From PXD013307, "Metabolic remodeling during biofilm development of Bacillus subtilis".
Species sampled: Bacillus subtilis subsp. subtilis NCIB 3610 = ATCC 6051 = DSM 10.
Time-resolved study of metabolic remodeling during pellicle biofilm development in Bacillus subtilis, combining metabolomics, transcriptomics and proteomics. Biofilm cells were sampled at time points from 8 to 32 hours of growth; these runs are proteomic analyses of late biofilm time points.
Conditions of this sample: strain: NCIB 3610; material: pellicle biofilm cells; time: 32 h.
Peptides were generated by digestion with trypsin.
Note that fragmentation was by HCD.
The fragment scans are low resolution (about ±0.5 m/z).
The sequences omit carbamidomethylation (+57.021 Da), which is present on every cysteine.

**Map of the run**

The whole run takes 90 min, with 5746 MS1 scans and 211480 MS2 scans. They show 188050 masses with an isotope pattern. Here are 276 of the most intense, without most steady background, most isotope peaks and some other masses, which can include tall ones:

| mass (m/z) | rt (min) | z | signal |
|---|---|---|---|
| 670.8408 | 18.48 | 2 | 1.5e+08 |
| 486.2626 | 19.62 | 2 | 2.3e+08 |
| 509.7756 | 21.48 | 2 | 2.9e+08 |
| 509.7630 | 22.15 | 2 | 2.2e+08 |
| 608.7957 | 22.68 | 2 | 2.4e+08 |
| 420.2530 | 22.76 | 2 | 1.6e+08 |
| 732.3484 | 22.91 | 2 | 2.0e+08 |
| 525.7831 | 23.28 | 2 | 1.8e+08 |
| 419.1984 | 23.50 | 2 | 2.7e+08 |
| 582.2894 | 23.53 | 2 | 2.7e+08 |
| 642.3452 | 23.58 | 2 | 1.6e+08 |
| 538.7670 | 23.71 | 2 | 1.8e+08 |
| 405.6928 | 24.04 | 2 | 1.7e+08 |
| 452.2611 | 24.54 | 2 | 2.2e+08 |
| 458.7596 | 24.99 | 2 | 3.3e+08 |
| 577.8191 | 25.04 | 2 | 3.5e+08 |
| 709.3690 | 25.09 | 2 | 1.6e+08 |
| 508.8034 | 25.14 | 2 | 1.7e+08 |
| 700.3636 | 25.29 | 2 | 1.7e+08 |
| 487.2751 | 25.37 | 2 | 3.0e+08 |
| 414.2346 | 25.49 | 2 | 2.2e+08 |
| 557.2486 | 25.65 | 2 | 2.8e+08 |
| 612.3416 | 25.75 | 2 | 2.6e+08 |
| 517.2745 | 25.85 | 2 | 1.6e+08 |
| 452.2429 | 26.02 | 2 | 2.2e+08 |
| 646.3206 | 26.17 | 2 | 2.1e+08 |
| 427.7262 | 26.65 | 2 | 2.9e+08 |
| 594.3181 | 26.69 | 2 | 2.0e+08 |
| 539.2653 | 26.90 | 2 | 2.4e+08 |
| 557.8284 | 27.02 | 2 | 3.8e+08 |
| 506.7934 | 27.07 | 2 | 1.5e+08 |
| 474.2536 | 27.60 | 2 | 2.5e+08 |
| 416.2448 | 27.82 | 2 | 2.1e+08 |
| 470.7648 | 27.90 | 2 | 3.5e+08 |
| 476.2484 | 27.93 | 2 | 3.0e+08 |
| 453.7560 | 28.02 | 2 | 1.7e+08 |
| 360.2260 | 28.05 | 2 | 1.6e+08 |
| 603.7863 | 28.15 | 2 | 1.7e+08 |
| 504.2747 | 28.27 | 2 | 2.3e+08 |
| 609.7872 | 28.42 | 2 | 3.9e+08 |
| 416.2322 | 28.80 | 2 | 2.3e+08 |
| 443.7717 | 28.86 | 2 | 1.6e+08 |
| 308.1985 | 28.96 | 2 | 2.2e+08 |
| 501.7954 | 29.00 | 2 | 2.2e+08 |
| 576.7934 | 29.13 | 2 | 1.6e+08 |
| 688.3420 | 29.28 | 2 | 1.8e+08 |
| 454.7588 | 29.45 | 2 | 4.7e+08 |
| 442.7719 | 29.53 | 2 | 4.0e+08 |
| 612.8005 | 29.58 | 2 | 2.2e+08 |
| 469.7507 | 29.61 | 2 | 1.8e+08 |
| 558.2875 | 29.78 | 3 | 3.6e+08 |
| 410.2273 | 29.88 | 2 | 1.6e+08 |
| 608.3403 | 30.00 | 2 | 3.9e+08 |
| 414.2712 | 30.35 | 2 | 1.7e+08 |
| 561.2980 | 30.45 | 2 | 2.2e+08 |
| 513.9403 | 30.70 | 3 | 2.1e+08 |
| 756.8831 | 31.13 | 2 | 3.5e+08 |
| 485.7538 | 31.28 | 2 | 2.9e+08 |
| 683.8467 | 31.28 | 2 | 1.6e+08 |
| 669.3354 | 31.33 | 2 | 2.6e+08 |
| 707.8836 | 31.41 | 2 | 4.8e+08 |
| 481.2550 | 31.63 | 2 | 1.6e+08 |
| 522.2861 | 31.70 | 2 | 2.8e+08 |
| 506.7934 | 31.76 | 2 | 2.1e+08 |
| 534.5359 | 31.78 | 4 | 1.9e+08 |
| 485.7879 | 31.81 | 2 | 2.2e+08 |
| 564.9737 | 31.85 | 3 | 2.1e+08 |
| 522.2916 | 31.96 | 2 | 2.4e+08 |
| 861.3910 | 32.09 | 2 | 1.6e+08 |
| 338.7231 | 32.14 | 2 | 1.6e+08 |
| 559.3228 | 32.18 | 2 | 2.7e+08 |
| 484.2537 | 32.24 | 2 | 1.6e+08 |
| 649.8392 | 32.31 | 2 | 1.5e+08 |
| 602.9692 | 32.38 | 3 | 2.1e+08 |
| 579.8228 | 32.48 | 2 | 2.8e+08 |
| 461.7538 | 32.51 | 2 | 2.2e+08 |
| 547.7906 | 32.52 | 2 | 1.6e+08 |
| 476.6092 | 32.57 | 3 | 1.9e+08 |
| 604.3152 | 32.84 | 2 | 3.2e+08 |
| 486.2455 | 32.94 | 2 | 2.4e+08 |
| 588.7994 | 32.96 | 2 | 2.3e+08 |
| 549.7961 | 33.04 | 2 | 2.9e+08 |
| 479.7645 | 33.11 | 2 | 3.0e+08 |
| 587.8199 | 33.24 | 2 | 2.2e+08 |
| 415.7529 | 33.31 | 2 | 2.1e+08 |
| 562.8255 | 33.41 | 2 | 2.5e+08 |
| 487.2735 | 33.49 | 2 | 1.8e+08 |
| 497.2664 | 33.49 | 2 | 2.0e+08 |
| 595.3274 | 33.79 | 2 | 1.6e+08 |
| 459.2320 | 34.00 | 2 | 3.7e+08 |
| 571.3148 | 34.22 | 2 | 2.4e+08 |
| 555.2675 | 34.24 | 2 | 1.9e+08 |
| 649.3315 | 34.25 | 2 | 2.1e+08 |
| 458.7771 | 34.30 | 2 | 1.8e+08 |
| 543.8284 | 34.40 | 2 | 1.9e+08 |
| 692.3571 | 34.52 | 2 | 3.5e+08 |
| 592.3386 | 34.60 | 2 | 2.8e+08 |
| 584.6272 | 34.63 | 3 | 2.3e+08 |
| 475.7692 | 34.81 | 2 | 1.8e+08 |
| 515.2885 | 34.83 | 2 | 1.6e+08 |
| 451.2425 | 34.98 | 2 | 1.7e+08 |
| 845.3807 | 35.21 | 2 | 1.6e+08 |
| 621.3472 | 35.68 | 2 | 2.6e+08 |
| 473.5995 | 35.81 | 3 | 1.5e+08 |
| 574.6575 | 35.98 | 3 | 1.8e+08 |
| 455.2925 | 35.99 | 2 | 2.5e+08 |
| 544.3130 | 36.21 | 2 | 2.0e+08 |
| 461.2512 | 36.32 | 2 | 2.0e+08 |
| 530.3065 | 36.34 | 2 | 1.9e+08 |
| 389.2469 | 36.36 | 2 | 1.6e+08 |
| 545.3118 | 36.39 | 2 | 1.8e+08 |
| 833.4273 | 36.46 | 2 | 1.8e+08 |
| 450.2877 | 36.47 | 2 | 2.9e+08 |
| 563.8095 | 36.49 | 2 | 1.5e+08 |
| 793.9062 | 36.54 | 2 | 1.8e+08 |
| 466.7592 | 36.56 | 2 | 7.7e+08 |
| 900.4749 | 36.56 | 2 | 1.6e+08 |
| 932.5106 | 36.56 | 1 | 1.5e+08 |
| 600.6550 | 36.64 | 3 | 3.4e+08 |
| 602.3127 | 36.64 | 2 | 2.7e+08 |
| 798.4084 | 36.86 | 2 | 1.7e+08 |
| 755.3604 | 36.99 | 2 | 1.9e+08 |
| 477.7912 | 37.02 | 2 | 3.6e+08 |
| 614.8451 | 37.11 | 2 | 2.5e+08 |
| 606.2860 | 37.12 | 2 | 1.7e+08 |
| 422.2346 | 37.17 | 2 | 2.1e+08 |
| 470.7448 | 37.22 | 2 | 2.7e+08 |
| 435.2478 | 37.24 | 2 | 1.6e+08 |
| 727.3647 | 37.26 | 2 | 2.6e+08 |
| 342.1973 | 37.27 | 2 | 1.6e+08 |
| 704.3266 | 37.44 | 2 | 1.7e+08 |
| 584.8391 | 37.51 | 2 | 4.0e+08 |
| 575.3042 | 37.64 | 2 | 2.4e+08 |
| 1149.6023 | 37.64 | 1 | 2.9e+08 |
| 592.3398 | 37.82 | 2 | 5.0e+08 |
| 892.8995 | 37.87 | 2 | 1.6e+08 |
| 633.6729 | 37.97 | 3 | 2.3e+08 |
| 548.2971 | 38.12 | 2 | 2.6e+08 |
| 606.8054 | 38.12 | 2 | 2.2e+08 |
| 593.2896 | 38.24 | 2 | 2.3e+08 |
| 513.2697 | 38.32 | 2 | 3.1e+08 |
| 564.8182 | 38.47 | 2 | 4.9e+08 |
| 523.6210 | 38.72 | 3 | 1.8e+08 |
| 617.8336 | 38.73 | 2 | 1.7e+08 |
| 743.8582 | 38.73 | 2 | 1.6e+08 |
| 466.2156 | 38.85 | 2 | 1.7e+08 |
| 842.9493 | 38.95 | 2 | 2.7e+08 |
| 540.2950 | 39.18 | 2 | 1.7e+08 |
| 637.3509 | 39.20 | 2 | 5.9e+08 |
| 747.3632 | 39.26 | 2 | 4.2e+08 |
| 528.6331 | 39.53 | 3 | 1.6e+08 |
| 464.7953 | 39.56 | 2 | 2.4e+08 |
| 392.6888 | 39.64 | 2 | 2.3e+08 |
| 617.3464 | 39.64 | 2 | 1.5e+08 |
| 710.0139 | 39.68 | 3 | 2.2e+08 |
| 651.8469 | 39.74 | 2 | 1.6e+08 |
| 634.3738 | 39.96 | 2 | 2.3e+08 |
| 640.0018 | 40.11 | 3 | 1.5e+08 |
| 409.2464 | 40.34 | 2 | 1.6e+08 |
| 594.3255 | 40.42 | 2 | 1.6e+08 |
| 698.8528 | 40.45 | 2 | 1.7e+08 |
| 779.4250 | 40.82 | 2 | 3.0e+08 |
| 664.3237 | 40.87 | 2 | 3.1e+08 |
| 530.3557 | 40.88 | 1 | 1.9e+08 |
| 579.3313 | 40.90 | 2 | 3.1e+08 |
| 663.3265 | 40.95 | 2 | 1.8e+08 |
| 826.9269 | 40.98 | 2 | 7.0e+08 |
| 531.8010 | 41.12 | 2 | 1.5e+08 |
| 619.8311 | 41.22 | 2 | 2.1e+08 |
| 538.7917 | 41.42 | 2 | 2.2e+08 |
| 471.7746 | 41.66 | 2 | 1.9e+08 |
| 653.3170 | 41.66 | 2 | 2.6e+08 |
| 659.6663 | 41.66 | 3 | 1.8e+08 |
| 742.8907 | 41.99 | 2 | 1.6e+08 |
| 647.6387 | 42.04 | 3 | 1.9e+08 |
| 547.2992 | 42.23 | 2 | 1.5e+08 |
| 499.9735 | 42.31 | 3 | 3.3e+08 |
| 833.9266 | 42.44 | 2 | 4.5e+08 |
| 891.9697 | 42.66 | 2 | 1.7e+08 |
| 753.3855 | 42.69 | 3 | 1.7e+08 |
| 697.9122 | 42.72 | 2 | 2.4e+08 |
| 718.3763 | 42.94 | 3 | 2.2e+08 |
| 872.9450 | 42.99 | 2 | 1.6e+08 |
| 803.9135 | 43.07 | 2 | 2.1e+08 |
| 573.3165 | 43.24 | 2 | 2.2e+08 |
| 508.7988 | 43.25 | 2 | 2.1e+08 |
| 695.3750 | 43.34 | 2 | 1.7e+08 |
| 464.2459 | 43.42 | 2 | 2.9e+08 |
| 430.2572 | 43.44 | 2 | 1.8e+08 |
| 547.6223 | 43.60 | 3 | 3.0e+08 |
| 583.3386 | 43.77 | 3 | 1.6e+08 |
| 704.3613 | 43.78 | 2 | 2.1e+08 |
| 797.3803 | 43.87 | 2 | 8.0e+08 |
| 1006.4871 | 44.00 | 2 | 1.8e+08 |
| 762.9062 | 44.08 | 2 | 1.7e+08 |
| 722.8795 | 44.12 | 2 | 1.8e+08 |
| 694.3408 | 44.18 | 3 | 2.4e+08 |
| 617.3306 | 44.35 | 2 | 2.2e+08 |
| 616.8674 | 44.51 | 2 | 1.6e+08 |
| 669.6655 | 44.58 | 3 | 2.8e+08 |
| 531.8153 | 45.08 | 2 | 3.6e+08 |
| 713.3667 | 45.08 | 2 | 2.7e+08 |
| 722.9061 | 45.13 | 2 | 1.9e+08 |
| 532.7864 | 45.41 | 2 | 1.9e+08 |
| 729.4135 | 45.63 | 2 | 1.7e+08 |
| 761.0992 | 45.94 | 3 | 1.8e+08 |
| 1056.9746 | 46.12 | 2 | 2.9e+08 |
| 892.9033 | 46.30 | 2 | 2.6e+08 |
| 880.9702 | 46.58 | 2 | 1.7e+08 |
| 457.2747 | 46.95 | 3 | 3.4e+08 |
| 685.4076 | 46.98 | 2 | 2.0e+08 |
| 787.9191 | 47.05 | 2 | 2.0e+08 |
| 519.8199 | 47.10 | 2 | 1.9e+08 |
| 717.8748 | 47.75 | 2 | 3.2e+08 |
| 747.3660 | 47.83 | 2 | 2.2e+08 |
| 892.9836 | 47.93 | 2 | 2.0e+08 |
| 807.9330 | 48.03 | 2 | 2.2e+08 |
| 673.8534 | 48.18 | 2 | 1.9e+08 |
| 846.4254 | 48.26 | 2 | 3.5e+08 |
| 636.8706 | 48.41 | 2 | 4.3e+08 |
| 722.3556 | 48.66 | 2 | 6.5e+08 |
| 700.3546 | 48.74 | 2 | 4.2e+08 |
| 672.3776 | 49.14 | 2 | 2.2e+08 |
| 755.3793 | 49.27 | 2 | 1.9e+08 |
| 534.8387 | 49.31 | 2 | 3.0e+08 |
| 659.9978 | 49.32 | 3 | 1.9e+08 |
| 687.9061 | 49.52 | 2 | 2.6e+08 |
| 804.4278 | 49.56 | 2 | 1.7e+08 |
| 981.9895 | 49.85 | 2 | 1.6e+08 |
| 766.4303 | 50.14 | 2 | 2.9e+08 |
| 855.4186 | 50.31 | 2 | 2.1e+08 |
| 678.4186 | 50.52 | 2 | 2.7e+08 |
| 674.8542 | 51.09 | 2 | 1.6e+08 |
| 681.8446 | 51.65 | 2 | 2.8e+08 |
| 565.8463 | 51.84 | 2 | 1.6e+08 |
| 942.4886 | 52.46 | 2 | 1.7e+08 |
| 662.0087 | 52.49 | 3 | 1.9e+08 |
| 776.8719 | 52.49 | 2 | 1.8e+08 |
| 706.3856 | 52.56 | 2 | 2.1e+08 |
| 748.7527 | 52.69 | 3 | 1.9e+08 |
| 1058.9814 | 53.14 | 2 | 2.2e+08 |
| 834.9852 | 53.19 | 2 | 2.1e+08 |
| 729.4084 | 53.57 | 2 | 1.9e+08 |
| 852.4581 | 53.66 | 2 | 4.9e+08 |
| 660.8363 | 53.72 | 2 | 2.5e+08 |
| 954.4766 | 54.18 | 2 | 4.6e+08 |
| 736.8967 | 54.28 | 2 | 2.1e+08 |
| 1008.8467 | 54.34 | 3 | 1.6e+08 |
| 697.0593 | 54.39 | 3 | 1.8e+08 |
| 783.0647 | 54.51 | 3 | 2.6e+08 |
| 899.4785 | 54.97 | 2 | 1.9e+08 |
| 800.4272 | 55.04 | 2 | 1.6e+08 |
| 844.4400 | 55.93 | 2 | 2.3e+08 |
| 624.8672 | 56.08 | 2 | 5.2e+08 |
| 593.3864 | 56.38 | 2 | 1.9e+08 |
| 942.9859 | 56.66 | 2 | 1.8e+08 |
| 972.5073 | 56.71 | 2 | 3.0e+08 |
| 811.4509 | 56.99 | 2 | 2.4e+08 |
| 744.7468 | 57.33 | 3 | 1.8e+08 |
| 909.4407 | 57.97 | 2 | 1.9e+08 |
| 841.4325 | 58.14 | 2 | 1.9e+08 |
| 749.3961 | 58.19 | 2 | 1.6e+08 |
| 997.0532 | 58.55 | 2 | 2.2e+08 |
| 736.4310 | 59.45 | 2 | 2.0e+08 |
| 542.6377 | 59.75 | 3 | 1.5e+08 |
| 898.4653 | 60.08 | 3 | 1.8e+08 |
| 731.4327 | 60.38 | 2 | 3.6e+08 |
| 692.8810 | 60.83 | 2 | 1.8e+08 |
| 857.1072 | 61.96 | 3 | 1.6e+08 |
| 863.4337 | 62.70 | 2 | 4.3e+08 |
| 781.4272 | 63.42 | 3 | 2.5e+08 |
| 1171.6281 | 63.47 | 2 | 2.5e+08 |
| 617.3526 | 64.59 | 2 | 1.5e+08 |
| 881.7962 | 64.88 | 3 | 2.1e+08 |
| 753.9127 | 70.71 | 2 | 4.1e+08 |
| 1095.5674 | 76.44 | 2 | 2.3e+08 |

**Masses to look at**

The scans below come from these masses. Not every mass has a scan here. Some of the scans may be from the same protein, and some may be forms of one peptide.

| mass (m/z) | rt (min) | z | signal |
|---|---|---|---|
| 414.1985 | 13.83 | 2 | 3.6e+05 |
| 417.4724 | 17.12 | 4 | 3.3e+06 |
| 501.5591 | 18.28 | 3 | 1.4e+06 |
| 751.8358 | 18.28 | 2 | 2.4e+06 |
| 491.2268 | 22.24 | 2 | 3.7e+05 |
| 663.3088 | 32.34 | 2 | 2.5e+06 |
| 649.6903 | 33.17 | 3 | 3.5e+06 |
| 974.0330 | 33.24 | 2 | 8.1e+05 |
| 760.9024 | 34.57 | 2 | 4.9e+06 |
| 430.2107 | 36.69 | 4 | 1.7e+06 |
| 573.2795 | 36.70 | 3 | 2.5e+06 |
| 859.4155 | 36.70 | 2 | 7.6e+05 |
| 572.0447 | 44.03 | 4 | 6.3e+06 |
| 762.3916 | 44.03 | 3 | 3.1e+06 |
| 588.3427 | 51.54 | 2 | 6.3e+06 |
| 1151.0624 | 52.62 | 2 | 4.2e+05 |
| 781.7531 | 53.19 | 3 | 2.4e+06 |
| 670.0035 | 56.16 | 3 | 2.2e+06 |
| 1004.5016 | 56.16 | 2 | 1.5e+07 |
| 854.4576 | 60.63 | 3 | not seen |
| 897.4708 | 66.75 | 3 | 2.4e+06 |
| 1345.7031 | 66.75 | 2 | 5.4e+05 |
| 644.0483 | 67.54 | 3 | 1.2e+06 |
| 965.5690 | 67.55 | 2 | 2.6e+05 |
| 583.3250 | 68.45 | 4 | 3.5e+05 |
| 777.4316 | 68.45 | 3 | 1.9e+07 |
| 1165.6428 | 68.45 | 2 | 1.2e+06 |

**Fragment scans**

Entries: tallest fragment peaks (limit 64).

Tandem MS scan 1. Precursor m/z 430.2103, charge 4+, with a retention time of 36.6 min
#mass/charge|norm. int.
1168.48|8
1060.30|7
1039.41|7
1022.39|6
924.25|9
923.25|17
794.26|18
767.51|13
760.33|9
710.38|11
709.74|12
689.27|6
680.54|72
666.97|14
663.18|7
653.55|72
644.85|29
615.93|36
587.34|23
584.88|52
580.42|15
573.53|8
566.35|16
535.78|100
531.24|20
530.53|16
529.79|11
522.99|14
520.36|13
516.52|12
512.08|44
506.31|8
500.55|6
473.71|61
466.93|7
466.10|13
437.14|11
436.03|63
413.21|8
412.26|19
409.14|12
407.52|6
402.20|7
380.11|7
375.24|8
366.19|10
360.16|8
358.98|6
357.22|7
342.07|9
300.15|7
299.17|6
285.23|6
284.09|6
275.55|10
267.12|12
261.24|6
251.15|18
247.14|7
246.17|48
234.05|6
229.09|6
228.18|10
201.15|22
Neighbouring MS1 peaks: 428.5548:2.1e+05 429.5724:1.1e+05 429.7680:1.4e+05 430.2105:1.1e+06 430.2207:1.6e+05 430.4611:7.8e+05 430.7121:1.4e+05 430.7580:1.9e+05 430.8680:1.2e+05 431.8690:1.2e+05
Putative peptide: LADLHEMFRDDEVK
Estimated confidence: secure, 99%
Protein: Probable murein peptide carboxypeptidase (ykfA, O34851)
Matched peaks: {"228.18": "y2-H2O", "246.17": "y2", "275.55": "b5(2+)", "300.15": "b3", "357.22": "y3-H2O", "375.24": "y3", "436.03": "y10(3+)", "473.71": "y11(3+)", "512.08": "y12(3+)", "520.36": "y8(2+)", "535.78": "y13(3+)", "584.88": "y9(2+)", "587.34": "y5-H2O", "653.55": "y10(2+)", "709.74": "y11(2+)", "767.51": "y12(2+)", "1022.39": "y8-NH3", "1039.41": "y8", "1168.48": "y9"}

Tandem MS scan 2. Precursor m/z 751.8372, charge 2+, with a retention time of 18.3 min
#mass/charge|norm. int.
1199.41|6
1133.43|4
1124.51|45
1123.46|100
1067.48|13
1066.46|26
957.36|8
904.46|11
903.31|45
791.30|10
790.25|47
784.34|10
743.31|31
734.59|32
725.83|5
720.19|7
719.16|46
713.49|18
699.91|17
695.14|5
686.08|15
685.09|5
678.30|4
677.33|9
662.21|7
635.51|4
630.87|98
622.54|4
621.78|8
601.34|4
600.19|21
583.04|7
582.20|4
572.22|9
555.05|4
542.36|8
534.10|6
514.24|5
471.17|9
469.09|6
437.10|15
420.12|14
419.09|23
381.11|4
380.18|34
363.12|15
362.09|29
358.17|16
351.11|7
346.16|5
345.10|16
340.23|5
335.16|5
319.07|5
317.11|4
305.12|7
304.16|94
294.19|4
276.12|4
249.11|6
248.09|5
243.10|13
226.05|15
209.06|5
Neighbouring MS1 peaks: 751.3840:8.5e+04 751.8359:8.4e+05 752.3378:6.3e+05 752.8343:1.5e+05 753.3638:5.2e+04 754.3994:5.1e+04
Putative peptide: NQHGYLAGQDDER
Estimated confidence: secure, 99%
Protein: Probable murein peptide carboxypeptidase (ykfA, O34851)
Matched peaks: {"226.05": "b2-NH3", "243.10": "b2", "304.16": "y2", "351.11": "y6-H2O(2+)", "362.09": "b3-H2O", "380.18": "b3", "381.11": "b3 13C", "419.09": "y3 or b4-H2O", "437.10": "b4", "534.10": "y4", "572.22": "a5", "582.20": "b5-H2O", "583.04": "b5-NH3", "600.19": "b5", "601.34": "b5 13C", "621.78": "y11-H2O(2+)", "630.87": "y11(2+)", "662.21": "y5", "719.16": "y6", "720.19": "y6 13C", "784.34": "b7", "790.25": "y7", "791.30": "y7 13C", "903.31": "y8", "904.46": "y8 13C", "1066.46": "y9", "1067.48": "y9 13C", "1123.46": "y10", "1124.51": "y10 13C", "1199.41": "b11"}

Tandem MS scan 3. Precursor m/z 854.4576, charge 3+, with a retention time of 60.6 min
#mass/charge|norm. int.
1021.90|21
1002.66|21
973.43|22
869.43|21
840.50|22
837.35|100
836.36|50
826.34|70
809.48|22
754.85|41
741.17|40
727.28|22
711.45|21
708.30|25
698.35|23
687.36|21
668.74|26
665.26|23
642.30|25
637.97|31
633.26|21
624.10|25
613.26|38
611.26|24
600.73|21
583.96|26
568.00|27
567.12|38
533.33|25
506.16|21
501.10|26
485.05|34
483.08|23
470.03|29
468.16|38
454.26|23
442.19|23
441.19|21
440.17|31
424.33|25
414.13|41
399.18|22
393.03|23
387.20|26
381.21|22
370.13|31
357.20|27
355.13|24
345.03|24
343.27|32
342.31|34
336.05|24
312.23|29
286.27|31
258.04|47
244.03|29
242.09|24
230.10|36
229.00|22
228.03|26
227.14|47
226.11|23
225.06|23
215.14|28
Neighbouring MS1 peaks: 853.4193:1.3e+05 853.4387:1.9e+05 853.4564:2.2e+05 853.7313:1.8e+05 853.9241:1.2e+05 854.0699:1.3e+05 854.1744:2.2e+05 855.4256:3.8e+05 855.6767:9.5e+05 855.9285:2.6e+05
Putative peptide: no reliable match

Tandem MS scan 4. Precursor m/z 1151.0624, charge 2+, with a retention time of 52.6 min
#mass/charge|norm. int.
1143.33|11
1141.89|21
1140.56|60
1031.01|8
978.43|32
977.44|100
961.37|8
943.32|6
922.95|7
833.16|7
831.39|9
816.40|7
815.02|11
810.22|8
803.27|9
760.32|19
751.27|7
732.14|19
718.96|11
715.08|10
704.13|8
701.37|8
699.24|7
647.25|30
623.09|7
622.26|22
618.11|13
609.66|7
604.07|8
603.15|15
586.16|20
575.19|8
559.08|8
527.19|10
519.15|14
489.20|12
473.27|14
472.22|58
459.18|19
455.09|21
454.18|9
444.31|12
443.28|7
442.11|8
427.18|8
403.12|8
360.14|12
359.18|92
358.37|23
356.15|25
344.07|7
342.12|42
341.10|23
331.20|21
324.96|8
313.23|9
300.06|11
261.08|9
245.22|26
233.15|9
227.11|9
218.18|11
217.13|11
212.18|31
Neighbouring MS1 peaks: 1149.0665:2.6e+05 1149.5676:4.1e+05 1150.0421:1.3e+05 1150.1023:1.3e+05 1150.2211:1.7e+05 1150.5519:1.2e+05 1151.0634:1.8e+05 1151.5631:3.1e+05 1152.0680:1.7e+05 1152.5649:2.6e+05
Putative peptide: NPFLMETQSLYPEEYQIAK
Estimated confidence: secure, 99%
Protein: PtsGHI operon antiterminator (glcT, O31691)
Matched peaks: {"212.18": "b2", "313.23": "y3-H2O", "331.20": "y3 or a3", "341.10": "b3-H2O", "342.12": "b3-NH3", "359.18": "b3", "360.14": "b3 13C", "442.11": "y4-NH3", "444.31": "a4", "454.18": "b4-H2O", "455.09": "b4-NH3", "459.18": "y4", "472.22": "b4", "473.27": "b4 13C", "575.19": "a5", "586.16": "b5-NH3", "603.15": "b5", "604.07": "b5 13C", "622.26": "y5", "623.09": "y5 13C", "704.13": "a6", "732.14": "b6", "751.27": "y6", "816.40": "b7-NH3", "833.16": "b7", "943.32": "b8-H2O", "961.37": "b8", "977.44": "y8", "978.43": "y8 13C", "1140.56": "y9", "1141.89": "parent-H2O(2+)"}

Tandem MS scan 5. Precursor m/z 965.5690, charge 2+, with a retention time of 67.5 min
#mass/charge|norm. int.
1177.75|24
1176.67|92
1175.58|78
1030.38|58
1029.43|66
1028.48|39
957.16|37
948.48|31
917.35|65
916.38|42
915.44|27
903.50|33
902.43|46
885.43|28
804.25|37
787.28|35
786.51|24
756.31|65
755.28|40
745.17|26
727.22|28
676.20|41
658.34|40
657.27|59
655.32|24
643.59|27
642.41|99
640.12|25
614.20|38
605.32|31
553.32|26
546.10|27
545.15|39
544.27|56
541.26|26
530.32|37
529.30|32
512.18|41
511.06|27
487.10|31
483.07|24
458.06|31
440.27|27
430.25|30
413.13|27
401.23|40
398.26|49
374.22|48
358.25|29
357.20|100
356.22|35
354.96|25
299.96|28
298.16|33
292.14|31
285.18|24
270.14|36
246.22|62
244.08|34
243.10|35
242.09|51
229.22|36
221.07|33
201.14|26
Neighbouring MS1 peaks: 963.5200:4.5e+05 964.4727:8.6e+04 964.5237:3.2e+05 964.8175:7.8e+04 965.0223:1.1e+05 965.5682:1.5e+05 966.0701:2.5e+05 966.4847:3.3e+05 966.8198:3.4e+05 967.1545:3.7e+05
Putative peptide: KLDTALLFLEELGLQVK
Estimated confidence: secure, 99%
Protein: Probable murein peptide carboxypeptidase (ykfA, O34851)
Matched peaks: {"242.09": "b2", "246.22": "y2", "356.22": "y3-H2O", "357.20": "b3", "358.25": "b3 13C", "374.22": "y3", "430.25": "a4", "440.27": "b4-H2O", "458.06": "b4", "487.10": "y4", "511.06": "b5-H2O", "512.18": "b5-NH3", "529.30": "b5", "544.27": "y5", "642.41": "b6", "643.59": "b6 13C", "657.27": "y6", "755.28": "b7", "786.51": "y7", "885.43": "b8-NH3", "902.43": "b8", "903.50": "b8 13C", "915.44": "y8", "1028.48": "y9", "1175.58": "y10"}

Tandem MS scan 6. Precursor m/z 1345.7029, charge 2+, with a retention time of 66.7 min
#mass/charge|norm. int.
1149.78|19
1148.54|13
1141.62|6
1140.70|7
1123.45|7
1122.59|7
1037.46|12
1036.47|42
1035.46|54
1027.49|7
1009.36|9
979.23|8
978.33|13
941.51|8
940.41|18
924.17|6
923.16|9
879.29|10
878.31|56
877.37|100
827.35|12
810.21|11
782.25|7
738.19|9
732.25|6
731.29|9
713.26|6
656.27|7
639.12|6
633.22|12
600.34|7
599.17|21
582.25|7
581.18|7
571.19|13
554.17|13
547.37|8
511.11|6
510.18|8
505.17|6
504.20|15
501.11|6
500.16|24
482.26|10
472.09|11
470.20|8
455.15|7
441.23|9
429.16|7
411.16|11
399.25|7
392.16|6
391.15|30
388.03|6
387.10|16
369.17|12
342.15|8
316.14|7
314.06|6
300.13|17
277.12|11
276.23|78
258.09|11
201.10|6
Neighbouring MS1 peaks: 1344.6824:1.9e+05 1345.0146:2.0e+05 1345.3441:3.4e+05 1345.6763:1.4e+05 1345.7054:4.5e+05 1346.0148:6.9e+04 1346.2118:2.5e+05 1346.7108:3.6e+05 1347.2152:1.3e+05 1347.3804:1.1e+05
Putative peptide: AEGELVGGNLSLLTSTLGTPFEIDTR
Estimated confidence: secure, 99%
Protein: Probable murein peptide carboxypeptidase (ykfA, O34851)
Matched peaks: {"201.10": "b2", "258.09": "b3", "276.23": "y2", "369.17": "b4-H2O", "387.10": "b4", "388.03": "b4 13C", "391.15": "y3", "392.16": "y3 13C", "472.09": "a5", "482.26": "b5-H2O", "500.16": "b5", "501.11": "b5 13C", "504.20": "y4", "505.17": "y4 13C", "571.19": "a6", "581.18": "b6-H2O", "599.17": "b6", "600.34": "b6 13C", "633.22": "y5", "656.27": "b7", "713.26": "b8", "810.21": "b9-NH3", "827.35": "b9", "877.37": "y7", "878.31": "y7 13C", "940.41": "b10", "941.51": "b10 13C", "978.33": "y8", "979.23": "y8 13C", "1009.36": "b11-H2O", "1027.49": "b11", "1035.46": "y9", "1036.47": "y9 13C", "1122.59": "b12-H2O", "1148.54": "y10"}

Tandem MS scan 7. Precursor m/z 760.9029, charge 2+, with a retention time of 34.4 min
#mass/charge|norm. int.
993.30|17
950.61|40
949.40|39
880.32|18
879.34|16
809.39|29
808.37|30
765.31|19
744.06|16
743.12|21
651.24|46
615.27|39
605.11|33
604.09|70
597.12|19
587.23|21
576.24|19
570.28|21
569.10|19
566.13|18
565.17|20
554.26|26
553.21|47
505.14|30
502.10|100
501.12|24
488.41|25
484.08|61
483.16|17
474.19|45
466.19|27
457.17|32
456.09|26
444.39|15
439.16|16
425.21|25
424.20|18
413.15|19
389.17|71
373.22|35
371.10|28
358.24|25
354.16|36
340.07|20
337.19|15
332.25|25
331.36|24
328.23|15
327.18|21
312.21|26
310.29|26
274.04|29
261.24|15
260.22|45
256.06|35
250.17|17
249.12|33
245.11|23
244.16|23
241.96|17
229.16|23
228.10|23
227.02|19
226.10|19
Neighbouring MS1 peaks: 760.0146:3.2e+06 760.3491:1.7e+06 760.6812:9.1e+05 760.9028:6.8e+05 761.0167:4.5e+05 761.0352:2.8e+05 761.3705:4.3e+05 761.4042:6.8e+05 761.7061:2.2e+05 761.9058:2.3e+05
Putative peptide: GDTVGVIAPASPPDPK
Estimated confidence: probable, 90%
Protein: Probable murein peptide carboxypeptidase (ykfA, O34851)
Matched peaks: {"226.10": "y2-H2O", "244.16": "y2", "256.06": "b3-H2O", "274.04": "b3", "373.22": "b4", "439.16": "y4-NH3", "456.09": "y4", "501.12": "a6", "553.21": "y5", "808.37": "y8", "879.34": "y9"}

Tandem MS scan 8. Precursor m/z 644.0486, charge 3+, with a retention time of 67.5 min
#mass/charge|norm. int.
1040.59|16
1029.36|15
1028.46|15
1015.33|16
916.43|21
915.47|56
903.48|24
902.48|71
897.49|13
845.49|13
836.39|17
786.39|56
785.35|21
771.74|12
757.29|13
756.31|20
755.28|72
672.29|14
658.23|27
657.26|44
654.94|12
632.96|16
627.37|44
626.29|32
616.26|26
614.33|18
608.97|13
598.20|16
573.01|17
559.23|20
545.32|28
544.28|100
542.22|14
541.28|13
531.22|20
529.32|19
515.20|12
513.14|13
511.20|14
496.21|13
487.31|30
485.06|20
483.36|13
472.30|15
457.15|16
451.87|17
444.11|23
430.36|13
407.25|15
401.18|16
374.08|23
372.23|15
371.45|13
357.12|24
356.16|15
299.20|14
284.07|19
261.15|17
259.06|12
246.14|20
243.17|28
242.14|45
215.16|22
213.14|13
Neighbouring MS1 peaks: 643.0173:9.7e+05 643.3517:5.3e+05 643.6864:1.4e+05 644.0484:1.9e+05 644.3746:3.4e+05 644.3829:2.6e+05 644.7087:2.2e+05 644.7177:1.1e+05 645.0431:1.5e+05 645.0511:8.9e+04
The same neutral mass as scan 5, in a different charge state and at about the same time. Shared peaks include that scan's y2, y3, y4, y5, y6, y7, y8 and y9.
Putative peptide: KLDTALLFLEELGLQVK
Estimated confidence: secure, 99%
Protein: Probable murein peptide carboxypeptidase (ykfA, O34851)
Matched peaks: {"242.14": "b2", "246.14": "y2", "356.16": "y3-H2O", "357.12": "b3", "374.08": "y3", "451.87": "b8(2+)", "487.31": "y4", "511.20": "b5-H2O", "515.20": "y9(2+)", "529.32": "b5", "544.28": "y5", "545.32": "y5 13C", "573.01": "b10(2+)", "614.33": "a6", "657.26": "y6", "755.28": "b7", "756.31": "b7 13C", "786.39": "y7", "902.48": "b8", "903.48": "b8 13C", "915.47": "y8", "916.43": "y8 13C", "1028.46": "y9"}

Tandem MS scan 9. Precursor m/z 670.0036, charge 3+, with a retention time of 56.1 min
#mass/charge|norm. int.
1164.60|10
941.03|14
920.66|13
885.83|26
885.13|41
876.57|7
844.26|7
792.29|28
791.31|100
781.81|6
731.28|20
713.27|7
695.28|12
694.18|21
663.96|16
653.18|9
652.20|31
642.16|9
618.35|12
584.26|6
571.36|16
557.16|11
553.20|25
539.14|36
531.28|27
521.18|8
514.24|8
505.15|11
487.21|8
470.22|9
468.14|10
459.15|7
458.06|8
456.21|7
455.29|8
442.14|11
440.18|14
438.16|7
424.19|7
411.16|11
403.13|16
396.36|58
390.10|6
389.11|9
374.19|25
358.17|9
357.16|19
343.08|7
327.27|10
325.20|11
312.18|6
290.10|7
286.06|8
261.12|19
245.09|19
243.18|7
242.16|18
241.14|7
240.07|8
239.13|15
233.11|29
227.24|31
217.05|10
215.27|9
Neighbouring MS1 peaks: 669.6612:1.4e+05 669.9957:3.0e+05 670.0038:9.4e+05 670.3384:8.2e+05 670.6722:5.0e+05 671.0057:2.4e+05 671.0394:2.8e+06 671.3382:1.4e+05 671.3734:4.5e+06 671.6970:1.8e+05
Putative peptide: LLFIEDIDEEPYQIDR
Estimated confidence: secure, 99%
Protein: Probable murein peptide carboxypeptidase (ykfA, O34851)
Matched peaks: {"227.24": "b2", "290.10": "y2", "374.19": "b3", "396.36": "y6(2+)", "403.13": "y3", "487.21": "b4", "514.24": "y4-NH3", "531.28": "y4", "663.96": "parent-H2O(3+)", "694.18": "y5", "695.28": "y5 13C", "713.27": "b6-H2O", "731.28": "b6", "791.31": "y6", "792.29": "y6 13C", "844.26": "b7", "1164.60": "y9"}

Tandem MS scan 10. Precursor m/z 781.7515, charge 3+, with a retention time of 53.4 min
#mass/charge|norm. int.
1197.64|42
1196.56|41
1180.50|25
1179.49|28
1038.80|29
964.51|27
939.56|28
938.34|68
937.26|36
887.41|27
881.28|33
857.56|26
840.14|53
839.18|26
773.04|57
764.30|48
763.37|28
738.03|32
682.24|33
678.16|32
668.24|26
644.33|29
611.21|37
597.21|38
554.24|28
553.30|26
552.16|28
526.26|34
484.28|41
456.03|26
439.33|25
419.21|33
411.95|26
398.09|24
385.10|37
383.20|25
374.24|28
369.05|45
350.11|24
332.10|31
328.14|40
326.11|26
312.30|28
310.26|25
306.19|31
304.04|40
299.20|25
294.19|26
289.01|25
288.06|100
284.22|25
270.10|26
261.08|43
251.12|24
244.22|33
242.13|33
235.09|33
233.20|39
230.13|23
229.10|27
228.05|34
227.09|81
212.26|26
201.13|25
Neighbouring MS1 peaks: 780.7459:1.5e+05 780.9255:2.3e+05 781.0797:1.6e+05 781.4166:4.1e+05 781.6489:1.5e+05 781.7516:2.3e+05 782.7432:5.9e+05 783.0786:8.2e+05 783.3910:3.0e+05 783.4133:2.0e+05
Putative peptide: no peptide assigned

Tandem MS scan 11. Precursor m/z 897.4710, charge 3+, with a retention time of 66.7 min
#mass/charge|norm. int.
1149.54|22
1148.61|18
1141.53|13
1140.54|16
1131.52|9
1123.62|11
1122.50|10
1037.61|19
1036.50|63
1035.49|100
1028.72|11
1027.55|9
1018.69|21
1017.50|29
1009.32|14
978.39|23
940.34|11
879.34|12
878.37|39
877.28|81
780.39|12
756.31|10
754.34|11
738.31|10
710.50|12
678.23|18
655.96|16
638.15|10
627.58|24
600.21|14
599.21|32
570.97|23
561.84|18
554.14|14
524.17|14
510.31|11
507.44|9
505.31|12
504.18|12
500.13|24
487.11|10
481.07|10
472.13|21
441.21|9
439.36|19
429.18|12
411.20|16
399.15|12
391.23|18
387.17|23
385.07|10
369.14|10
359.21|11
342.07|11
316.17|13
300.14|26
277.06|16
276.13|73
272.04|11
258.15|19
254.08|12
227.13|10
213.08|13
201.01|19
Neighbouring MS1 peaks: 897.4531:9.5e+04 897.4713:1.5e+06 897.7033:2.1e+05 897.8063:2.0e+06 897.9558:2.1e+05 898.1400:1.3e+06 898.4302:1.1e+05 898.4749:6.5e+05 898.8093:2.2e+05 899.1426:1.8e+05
The same neutral mass as scan 6, at another charge and at about the same time. The peaks in common include that scan's b11, y2, y3, y4, y7, y8, y9 and y10.
Putative peptide: AEGELVGGNLSLLTSTLGTPFEIDTR
Estimated confidence: secure, 99%
Protein: Probable murein peptide carboxypeptidase (ykfA, O34851)
Matched peaks: {"201.01": "b2", "258.15": "b3 or y2-H2O", "276.13": "y2", "369.14": "b4-H2O", "387.17": "b4", "391.23": "y3", "439.36": "y7(2+)", "500.13": "b5", "504.18": "y4", "599.21": "b6", "600.21": "b6 13C", "627.58": "b13(2+)", "780.39": "y6", "877.28": "y7", "878.37": "y7 13C", "940.34": "b10", "978.39": "y8", "1017.50": "y9-H2O", "1018.69": "y9-H2O 13C", "1027.55": "b11", "1035.49": "y9", "1036.50": "y9 13C", "1122.50": "b12-H2O", "1123.62": "b12-NH3", "1131.52": "y10-NH3", "1140.54": "b12", "1141.53": "b12 13C", "1148.61": "y10"}

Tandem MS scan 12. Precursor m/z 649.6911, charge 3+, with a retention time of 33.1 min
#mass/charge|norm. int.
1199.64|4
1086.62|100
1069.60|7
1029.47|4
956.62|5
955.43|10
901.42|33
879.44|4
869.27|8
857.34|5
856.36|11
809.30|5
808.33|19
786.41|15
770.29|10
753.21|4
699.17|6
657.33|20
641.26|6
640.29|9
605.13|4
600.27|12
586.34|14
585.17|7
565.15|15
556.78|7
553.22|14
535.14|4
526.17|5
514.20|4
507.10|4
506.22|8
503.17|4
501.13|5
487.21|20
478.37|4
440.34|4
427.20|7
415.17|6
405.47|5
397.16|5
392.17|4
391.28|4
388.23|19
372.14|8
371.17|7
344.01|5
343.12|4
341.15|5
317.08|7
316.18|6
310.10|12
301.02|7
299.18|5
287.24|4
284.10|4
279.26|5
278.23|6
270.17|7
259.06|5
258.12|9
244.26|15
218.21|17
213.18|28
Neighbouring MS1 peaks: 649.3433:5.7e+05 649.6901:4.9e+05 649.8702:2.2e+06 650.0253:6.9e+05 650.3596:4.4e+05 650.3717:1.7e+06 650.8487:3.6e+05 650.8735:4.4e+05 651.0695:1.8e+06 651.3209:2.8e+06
Against scan 7, this peptide measures about 426.26 Da heavier. Shared peaks include that scan's y2, y5, y8 and y9.
Putative peptide: ALNKGDTVGVIAPASPPDPK
Estimated confidence: secure, 99%
Protein: Probable murein peptide carboxypeptidase (ykfA, O34851)
Matched peaks: {"244.26": "y2", "299.18": "b3", "341.15": "y3-H2O", "427.20": "b4", "478.37": "b10(2+)", "553.22": "y5", "640.29": "y6", "786.41": "b17-NH3(2+) or b17-H2O(2+)", "808.33": "y8", "809.30": "y8 13C", "856.36": "b9", "857.34": "b9 13C", "879.44": "y9", "901.42": "b19(2+)", "955.43": "b10", "956.62": "b10 13C"}

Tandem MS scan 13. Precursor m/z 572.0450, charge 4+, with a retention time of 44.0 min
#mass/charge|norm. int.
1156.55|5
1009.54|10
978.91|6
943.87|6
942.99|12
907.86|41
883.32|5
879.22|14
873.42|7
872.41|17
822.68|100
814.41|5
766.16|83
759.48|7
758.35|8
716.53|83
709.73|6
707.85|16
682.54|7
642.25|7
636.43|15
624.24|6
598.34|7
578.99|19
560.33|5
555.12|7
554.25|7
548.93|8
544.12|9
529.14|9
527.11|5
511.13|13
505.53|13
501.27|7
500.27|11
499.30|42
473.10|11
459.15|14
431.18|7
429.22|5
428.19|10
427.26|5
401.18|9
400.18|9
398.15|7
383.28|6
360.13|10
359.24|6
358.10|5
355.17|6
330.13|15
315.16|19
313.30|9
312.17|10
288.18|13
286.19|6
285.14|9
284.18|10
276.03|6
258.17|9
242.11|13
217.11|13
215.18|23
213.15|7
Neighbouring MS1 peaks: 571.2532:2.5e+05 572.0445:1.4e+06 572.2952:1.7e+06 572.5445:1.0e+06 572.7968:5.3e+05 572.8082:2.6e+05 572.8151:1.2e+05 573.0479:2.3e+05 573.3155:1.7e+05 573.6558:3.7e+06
Putative peptide: LTDAAGILVCDFHNCVPVKR
Estimated confidence: secure, 99%
Protein: Probable murein peptide carboxypeptidase (ykfA, O34851)
Matched peaks: {"215.18": "b2", "312.17": "b3-H2O", "330.13": "b3", "383.28": "b4-H2O", "401.18": "b4", "499.30": "y4", "500.27": "y4 13C", "511.13": "b6-H2O or y12(3+)", "529.14": "b6", "548.93": "y13(3+)", "578.99": "y9(2+)", "598.34": "y5", "624.24": "b7-H2O", "636.43": "y10(2+)", "642.25": "b7", "716.53": "y11(2+)", "758.35": "y6", "766.16": "y12(2+)", "822.68": "y13(2+)", "872.41": "y7", "873.42": "y7 13C", "879.22": "y14(2+)", "907.86": "y15(2+)", "1009.54": "y8", "1156.55": "y9"}

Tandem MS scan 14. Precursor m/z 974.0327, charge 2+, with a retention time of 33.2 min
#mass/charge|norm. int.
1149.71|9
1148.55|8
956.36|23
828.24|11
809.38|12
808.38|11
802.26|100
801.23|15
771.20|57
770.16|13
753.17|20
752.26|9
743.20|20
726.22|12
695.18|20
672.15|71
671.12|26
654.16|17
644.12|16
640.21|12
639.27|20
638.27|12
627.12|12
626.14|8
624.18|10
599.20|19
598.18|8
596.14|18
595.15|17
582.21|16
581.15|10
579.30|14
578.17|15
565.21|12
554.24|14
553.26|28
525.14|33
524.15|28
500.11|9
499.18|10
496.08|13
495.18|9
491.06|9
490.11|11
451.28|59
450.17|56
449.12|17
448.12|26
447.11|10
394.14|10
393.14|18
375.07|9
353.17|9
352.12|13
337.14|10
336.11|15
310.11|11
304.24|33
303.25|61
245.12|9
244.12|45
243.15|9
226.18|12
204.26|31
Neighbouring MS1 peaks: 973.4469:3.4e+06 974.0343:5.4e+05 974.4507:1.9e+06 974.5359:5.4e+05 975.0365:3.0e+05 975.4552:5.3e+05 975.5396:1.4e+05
Same neutral mass as scan 12, at another charge and at about the same time. Recurring here: that scan's y2, y5 and y8.
Putative peptide: ALNKGDTVGVIAPASPPDPK
Estimated confidence: probable, 90%
Protein: Probable murein peptide carboxypeptidase (ykfA, O34851)
Matched peaks: {"226.18": "y2-H2O", "244.12": "y2", "553.26": "y5", "554.24": "y5 13C", "581.15": "b6-H2O", "582.21": "b6-NH3", "599.20": "b6", "808.38": "y8", "1148.55": "y12"}

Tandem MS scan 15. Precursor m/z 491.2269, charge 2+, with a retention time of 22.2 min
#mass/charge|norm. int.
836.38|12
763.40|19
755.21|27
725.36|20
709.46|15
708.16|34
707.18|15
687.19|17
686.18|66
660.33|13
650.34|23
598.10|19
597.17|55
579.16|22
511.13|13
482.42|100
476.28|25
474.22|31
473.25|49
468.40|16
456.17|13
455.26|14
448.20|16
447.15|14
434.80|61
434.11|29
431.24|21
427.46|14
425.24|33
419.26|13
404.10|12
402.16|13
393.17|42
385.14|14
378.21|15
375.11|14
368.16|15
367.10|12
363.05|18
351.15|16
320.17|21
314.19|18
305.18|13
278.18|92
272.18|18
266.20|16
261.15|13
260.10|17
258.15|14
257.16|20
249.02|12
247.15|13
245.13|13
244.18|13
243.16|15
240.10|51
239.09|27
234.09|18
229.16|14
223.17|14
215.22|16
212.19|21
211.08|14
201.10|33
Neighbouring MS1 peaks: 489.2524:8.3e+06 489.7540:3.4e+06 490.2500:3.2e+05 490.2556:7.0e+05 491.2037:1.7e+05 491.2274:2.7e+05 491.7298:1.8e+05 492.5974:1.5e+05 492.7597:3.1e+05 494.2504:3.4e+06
Putative peptide: QQQGFDMK
Estimated confidence: secure, 99%
Protein: PtsGHI operon antiterminator (glcT, O31691)
Matched peaks: {"229.16": "a2", "239.09": "b2-H2O", "240.10": "b2-NH3", "257.16": "b2", "278.18": "y2", "367.10": "b3-H2O", "368.16": "b3-NH3", "385.14": "b3", "393.17": "y3", "425.24": "b4-NH3", "427.46": "y7(2+)", "482.42": "parent-H2O(2+)", "597.17": "y5", "598.10": "y5 13C", "725.36": "y6", "836.38": "y7-NH3"}

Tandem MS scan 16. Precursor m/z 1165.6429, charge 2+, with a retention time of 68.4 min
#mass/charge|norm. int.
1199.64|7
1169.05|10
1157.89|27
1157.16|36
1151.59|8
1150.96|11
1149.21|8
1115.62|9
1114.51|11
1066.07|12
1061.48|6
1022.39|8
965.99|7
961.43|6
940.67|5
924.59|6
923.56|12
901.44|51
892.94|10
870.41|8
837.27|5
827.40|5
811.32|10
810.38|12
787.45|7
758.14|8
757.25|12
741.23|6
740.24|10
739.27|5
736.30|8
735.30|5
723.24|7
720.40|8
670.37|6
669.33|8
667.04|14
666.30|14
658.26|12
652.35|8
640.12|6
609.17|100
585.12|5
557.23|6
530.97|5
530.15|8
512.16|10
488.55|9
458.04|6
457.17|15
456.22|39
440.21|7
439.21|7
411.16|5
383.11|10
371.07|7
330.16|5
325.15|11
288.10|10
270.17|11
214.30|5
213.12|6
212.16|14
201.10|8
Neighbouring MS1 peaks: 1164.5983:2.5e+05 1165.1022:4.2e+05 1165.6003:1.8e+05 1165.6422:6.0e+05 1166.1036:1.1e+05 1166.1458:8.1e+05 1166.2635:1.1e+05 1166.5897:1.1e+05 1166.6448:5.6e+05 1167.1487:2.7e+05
Putative peptide: SLSLEQVLEDYIISAGRPALR
Estimated confidence: secure, 99%
Protein: Probable murein peptide carboxypeptidase (ykfA, O34851)
Matched peaks: {"201.10": "b2", "270.17": "b3-H2O or y2-H2O", "288.10": "b3 or y2", "383.11": "b4-H2O", "439.21": "y4-NH3", "456.22": "y4", "457.17": "y4 13C", "512.16": "b5-H2O", "530.15": "b5", "609.17": "y11(2+)", "640.12": "b6-H2O", "652.35": "y6-NH3", "658.26": "b6", "666.30": "y12(2+)", "669.33": "y6", "739.27": "b7-H2O", "740.24": "b7-NH3 or y7", "757.25": "b7", "787.45": "y14(2+)", "810.38": "y8-NH3", "827.40": "y8", "870.41": "b8", "901.44": "y16(2+)", "923.56": "y9-NH3", "924.59": "y9-NH3 13C", "1114.51": "b10", "1115.62": "b10 13C", "1199.64": "y11-NH3"}

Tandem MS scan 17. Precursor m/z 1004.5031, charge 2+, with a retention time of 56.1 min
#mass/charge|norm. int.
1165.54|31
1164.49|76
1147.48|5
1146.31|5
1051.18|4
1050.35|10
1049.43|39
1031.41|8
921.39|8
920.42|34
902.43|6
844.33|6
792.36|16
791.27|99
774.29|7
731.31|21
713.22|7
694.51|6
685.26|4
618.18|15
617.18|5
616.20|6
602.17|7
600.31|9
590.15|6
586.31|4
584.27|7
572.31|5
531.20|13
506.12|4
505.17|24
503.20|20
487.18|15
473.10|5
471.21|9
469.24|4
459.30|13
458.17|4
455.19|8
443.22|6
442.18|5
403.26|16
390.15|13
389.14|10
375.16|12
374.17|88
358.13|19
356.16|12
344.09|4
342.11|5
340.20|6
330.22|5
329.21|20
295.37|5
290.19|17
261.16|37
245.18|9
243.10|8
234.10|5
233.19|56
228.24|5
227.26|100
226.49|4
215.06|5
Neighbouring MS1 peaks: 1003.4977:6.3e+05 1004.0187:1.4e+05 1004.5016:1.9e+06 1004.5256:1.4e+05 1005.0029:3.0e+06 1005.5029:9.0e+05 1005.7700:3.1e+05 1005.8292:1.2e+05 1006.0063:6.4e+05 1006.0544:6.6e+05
The same neutral mass as scan 9, at another charge and at about the same time. Shared peaks include scan 9's b4, b6, b7, y2, y3, y4, y6 and y9.
Putative peptide: LLFIEDIDEEPYQIDR
Estimated confidence: secure, 99%
Protein: Probable murein peptide carboxypeptidase (ykfA, O34851)
Matched peaks: {"227.26": "b2", "290.19": "y2", "356.16": "b3-H2O", "374.17": "b3", "375.16": "b3 13C", "403.26": "y3", "459.30": "a4", "469.24": "b4-H2O", "487.18": "b4", "531.20": "y4", "616.20": "b5", "731.31": "b6", "774.29": "y6-NH3", "791.27": "y6", "792.36": "y6 13C", "844.33": "b7", "902.43": "y7-H2O", "920.42": "y7", "921.39": "y7 13C", "1031.41": "y8-H2O", "1049.43": "y8", "1050.35": "y8 13C", "1147.48": "y9-NH3", "1164.49": "y9", "1165.54": "y9 13C"}

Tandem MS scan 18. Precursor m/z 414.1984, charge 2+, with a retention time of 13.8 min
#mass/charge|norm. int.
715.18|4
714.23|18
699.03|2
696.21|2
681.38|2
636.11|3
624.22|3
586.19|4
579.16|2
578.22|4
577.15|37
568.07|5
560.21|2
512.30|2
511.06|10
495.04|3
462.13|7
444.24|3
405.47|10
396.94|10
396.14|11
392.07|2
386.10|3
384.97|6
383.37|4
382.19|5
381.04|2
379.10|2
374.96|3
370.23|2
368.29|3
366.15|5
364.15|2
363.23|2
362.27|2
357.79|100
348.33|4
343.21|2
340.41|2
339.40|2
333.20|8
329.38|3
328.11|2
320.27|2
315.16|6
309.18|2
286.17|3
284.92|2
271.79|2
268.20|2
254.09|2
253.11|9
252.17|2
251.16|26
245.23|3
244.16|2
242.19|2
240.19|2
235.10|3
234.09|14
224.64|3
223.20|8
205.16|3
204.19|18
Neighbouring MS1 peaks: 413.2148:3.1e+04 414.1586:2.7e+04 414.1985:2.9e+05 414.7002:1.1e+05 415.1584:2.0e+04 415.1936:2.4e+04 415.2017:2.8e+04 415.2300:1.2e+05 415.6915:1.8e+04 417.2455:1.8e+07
Putative peptide: not identified

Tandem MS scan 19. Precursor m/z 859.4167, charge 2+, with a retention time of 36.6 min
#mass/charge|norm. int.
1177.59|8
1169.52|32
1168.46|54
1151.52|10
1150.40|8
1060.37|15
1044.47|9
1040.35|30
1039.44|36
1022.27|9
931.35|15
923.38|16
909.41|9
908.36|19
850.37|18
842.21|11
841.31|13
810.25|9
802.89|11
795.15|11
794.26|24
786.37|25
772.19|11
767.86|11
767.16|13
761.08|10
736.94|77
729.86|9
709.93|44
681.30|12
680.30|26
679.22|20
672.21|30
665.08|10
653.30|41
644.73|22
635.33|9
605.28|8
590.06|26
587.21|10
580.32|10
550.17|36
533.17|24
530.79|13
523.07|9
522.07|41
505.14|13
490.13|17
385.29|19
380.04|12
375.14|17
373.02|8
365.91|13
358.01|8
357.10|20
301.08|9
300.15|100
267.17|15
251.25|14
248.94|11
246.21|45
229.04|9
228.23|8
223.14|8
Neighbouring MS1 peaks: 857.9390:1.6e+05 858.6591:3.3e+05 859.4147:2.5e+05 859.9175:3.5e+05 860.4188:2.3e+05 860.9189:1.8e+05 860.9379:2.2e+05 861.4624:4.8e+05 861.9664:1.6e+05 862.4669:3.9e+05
The same neutral mass as scan 1, at another charge and at about the same time. Shared peaks include scan 1's b3, y2, y3, y8, y9, y10(2+) and y11(2+).
Putative peptide: LADLHEMFRDDEVK
Estimated confidence: secure, 99%
Protein: Probable murein peptide carboxypeptidase (ykfA, O34851)
Matched peaks: {"228.23": "y2-H2O", "229.04": "y2-NH3", "246.21": "y2", "300.15": "b3", "357.10": "y3-H2O", "375.14": "y3", "490.13": "y4", "550.17": "b5", "587.21": "y5-H2O", "605.28": "y5", "653.30": "y10(2+)", "679.22": "b6", "709.93": "y11(2+)", "736.94": "b12(2+)", "802.89": "y13(2+)", "810.25": "b7", "850.37": "parent-H2O(2+)", "908.36": "y7", "909.41": "y7 13C", "1039.44": "y8", "1150.40": "y9-H2O", "1168.46": "y9", "1169.52": "y9 13C"}

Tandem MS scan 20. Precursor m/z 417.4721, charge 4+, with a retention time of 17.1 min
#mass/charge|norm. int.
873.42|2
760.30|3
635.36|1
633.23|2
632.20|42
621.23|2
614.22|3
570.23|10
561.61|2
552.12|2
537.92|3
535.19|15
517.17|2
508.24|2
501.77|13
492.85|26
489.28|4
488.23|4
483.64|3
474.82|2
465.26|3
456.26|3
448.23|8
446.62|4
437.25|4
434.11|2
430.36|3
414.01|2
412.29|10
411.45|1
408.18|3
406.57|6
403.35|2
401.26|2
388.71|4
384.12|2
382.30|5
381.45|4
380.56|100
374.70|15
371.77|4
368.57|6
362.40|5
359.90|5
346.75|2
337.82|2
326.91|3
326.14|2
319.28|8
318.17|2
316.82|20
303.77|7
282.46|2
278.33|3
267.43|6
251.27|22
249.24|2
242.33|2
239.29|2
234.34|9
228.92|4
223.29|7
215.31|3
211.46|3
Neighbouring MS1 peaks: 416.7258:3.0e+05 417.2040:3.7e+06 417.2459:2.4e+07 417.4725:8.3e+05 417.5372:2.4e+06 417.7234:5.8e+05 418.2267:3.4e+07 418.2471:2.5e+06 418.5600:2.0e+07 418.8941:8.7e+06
Putative peptide: unidentified

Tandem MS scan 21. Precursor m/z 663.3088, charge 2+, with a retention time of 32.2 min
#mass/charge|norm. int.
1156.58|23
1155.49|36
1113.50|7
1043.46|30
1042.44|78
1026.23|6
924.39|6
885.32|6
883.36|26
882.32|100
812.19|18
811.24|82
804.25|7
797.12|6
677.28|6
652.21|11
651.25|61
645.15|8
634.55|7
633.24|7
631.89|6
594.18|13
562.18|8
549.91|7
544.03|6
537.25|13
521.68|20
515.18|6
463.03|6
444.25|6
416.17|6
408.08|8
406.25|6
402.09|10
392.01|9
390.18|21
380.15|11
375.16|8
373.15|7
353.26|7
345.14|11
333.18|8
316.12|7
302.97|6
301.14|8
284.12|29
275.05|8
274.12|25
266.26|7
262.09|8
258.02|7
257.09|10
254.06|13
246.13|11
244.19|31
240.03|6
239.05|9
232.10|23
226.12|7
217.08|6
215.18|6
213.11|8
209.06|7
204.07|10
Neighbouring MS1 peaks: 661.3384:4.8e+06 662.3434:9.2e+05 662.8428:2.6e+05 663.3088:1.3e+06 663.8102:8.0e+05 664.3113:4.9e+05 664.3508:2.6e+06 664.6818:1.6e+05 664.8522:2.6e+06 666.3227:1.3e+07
Putative peptide: AVLCACGGFGTGR
Estimated confidence: secure, 99%
Protein: Probable murein peptide carboxypeptidase (ykfA, O34851)
Matched peaks: {"232.10": "y2", "266.26": "b3-H2O", "284.12": "b3", "316.12": "y3-NH3", "333.18": "y3", "373.15": "y4-NH3", "390.18": "y4", "406.25": "y8(2+)", "416.17": "a4", "444.25": "b4", "515.18": "b5", "521.68": "y10(2+)", "537.25": "y5", "594.18": "y6", "633.24": "y7-H2O", "651.25": "y7", "652.21": "y7 13C", "811.24": "y8", "812.19": "y8 13C", "882.32": "y9", "883.36": "y9 13C", "1042.44": "y10", "1043.46": "y10 13C", "1155.49": "y11", "1156.58": "y11 13C"}

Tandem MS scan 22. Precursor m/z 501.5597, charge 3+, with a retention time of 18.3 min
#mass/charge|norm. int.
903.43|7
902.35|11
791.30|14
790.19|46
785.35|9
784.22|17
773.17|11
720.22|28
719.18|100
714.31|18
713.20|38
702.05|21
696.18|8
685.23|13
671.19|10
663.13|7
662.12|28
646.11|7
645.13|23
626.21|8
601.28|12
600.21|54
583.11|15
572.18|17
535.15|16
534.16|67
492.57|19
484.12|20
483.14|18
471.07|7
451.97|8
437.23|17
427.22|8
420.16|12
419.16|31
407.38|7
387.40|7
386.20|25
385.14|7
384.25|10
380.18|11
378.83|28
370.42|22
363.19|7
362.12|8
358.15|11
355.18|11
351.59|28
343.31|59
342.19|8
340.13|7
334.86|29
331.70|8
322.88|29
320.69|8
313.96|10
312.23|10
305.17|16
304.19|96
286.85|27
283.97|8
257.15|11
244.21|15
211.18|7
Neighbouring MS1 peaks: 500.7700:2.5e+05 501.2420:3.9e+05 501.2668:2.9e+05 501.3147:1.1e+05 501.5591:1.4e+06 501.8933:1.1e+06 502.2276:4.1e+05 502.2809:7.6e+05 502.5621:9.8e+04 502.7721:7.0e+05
The same neutral mass as scan 2, in a different charge state and at about the same time. The peaks in common include scan 2's b3, b4, b7, y2, y4, y5, y6 and y7.
Putative peptide: NQHGYLAGQDDER
Estimated confidence: secure, 99%
Protein: Probable murein peptide carboxypeptidase (ykfA, O34851)
Matched peaks: {"304.19": "y2", "331.70": "y5(2+)", "362.12": "b3-H2O", "380.18": "b3", "419.16": "y3", "420.16": "y3 13C", "437.23": "b4", "534.16": "y4", "535.15": "y4 13C", "583.11": "b5-NH3", "600.21": "b5 or b11(2+)", "645.13": "y5-NH3", "646.11": "y5-NH3 13C", "662.12": "y5", "663.13": "y5 13C", "713.20": "b6", "714.31": "b6 13C", "719.18": "y6", "720.22": "y6 13C", "784.22": "b7", "785.35": "b7 13C", "790.19": "y7", "791.30": "y7 13C"}

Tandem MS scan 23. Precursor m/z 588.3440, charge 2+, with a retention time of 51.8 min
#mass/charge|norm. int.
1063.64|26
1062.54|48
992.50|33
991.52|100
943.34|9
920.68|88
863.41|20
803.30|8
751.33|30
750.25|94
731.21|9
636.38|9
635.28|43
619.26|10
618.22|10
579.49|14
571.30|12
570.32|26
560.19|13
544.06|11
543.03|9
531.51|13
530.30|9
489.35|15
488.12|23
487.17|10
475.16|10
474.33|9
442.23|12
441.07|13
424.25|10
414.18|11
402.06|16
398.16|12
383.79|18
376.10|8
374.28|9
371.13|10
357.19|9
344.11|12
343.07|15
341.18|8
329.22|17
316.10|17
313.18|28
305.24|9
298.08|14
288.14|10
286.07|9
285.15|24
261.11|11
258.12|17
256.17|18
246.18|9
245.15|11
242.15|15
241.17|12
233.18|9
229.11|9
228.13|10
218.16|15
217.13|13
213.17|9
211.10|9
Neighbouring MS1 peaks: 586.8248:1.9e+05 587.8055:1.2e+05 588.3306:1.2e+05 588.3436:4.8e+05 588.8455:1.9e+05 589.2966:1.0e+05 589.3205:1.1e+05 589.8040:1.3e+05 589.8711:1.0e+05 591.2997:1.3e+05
Putative peptide: IAAGIDFSLIR
Estimated confidence: secure, 99%
Protein: Probable murein peptide carboxypeptidase (ykfA, O34851)
Matched peaks: {"228.13": "a3", "256.17": "b3", "285.15": "a4", "288.14": "y2", "313.18": "b4", "488.12": "y4", "579.49": "parent-H2O(2+)", "635.28": "y5", "636.38": "y5 13C", "750.25": "y6", "751.33": "y6 13C", "863.41": "y7", "920.68": "y8", "991.52": "y9", "992.50": "y9 13C", "1062.54": "y10", "1063.64": "y10 13C"}

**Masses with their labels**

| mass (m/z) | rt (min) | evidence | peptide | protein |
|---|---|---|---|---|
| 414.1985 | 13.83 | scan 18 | no label | - |
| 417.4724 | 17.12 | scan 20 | no label | - |
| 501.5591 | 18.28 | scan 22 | NQHGYLAGQDDER | ykfA |
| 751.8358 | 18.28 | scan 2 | NQHGYLAGQDDER | ykfA |
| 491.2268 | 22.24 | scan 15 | QQQGFDMK | glcT |
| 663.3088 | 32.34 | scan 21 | AVLCACGGFGTGR | ykfA |
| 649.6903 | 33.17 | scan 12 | ALNKGDTVGVIAPASPPDPK | ykfA |
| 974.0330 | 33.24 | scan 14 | ALNKGDTVGVIAPASPPDPK | ykfA |
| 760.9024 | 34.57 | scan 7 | GDTVGVIAPASPPDPK | ykfA |
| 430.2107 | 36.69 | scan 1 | LADLHEMFRDDEVK | ykfA |
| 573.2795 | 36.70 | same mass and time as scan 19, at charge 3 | LADLHEMFRDDEVK | ykfA |
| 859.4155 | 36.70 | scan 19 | LADLHEMFRDDEVK | ykfA |
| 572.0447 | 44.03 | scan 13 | LTDAAGILVCDFHNCVPVKR | ykfA |
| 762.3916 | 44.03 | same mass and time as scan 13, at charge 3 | LTDAAGILVCDFHNCVPVKR | ykfA |
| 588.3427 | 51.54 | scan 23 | IAAGIDFSLIR | ykfA |
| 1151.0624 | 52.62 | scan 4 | NPFLMETQSLYPEEYQIAK | glcT |
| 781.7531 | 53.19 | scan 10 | no label | - |
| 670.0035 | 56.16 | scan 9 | LLFIEDIDEEPYQIDR | ykfA |
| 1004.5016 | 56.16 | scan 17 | LLFIEDIDEEPYQIDR | ykfA |
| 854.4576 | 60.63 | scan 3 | no label | - |
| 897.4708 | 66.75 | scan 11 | AEGELVGGNLSLLTSTLGTPFEIDTR | ykfA |
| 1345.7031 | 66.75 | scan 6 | AEGELVGGNLSLLTSTLGTPFEIDTR | ykfA |
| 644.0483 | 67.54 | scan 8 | KLDTALLFLEELGLQVK | ykfA |
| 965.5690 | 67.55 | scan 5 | KLDTALLFLEELGLQVK | ykfA |
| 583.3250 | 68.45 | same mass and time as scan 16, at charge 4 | SLSLEQVLEDYIISAGRPALR | ykfA |
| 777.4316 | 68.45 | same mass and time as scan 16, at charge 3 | SLSLEQVLEDYIISAGRPALR | ykfA |
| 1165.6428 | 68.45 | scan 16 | SLSLEQVLEDYIISAGRPALR | ykfA |

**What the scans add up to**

- Scans 1, 2, 5, 6, 7, 8, 9, 11, 12, 13, 14, 16, 17, 19, 21, 22 and 23: 11 peptides of Probable murein peptide carboxypeptidase (ykfA, O34851). These scans cover residues 13-49, 56-106, 182-207, 210-225, 236-255 and 258-278 of its 319 residues.
- Scans 4 and 15: 2 peptides of PtsGHI operon antiterminator (glcT, O31691). These scans cover residues 112-138 of its 281 residues.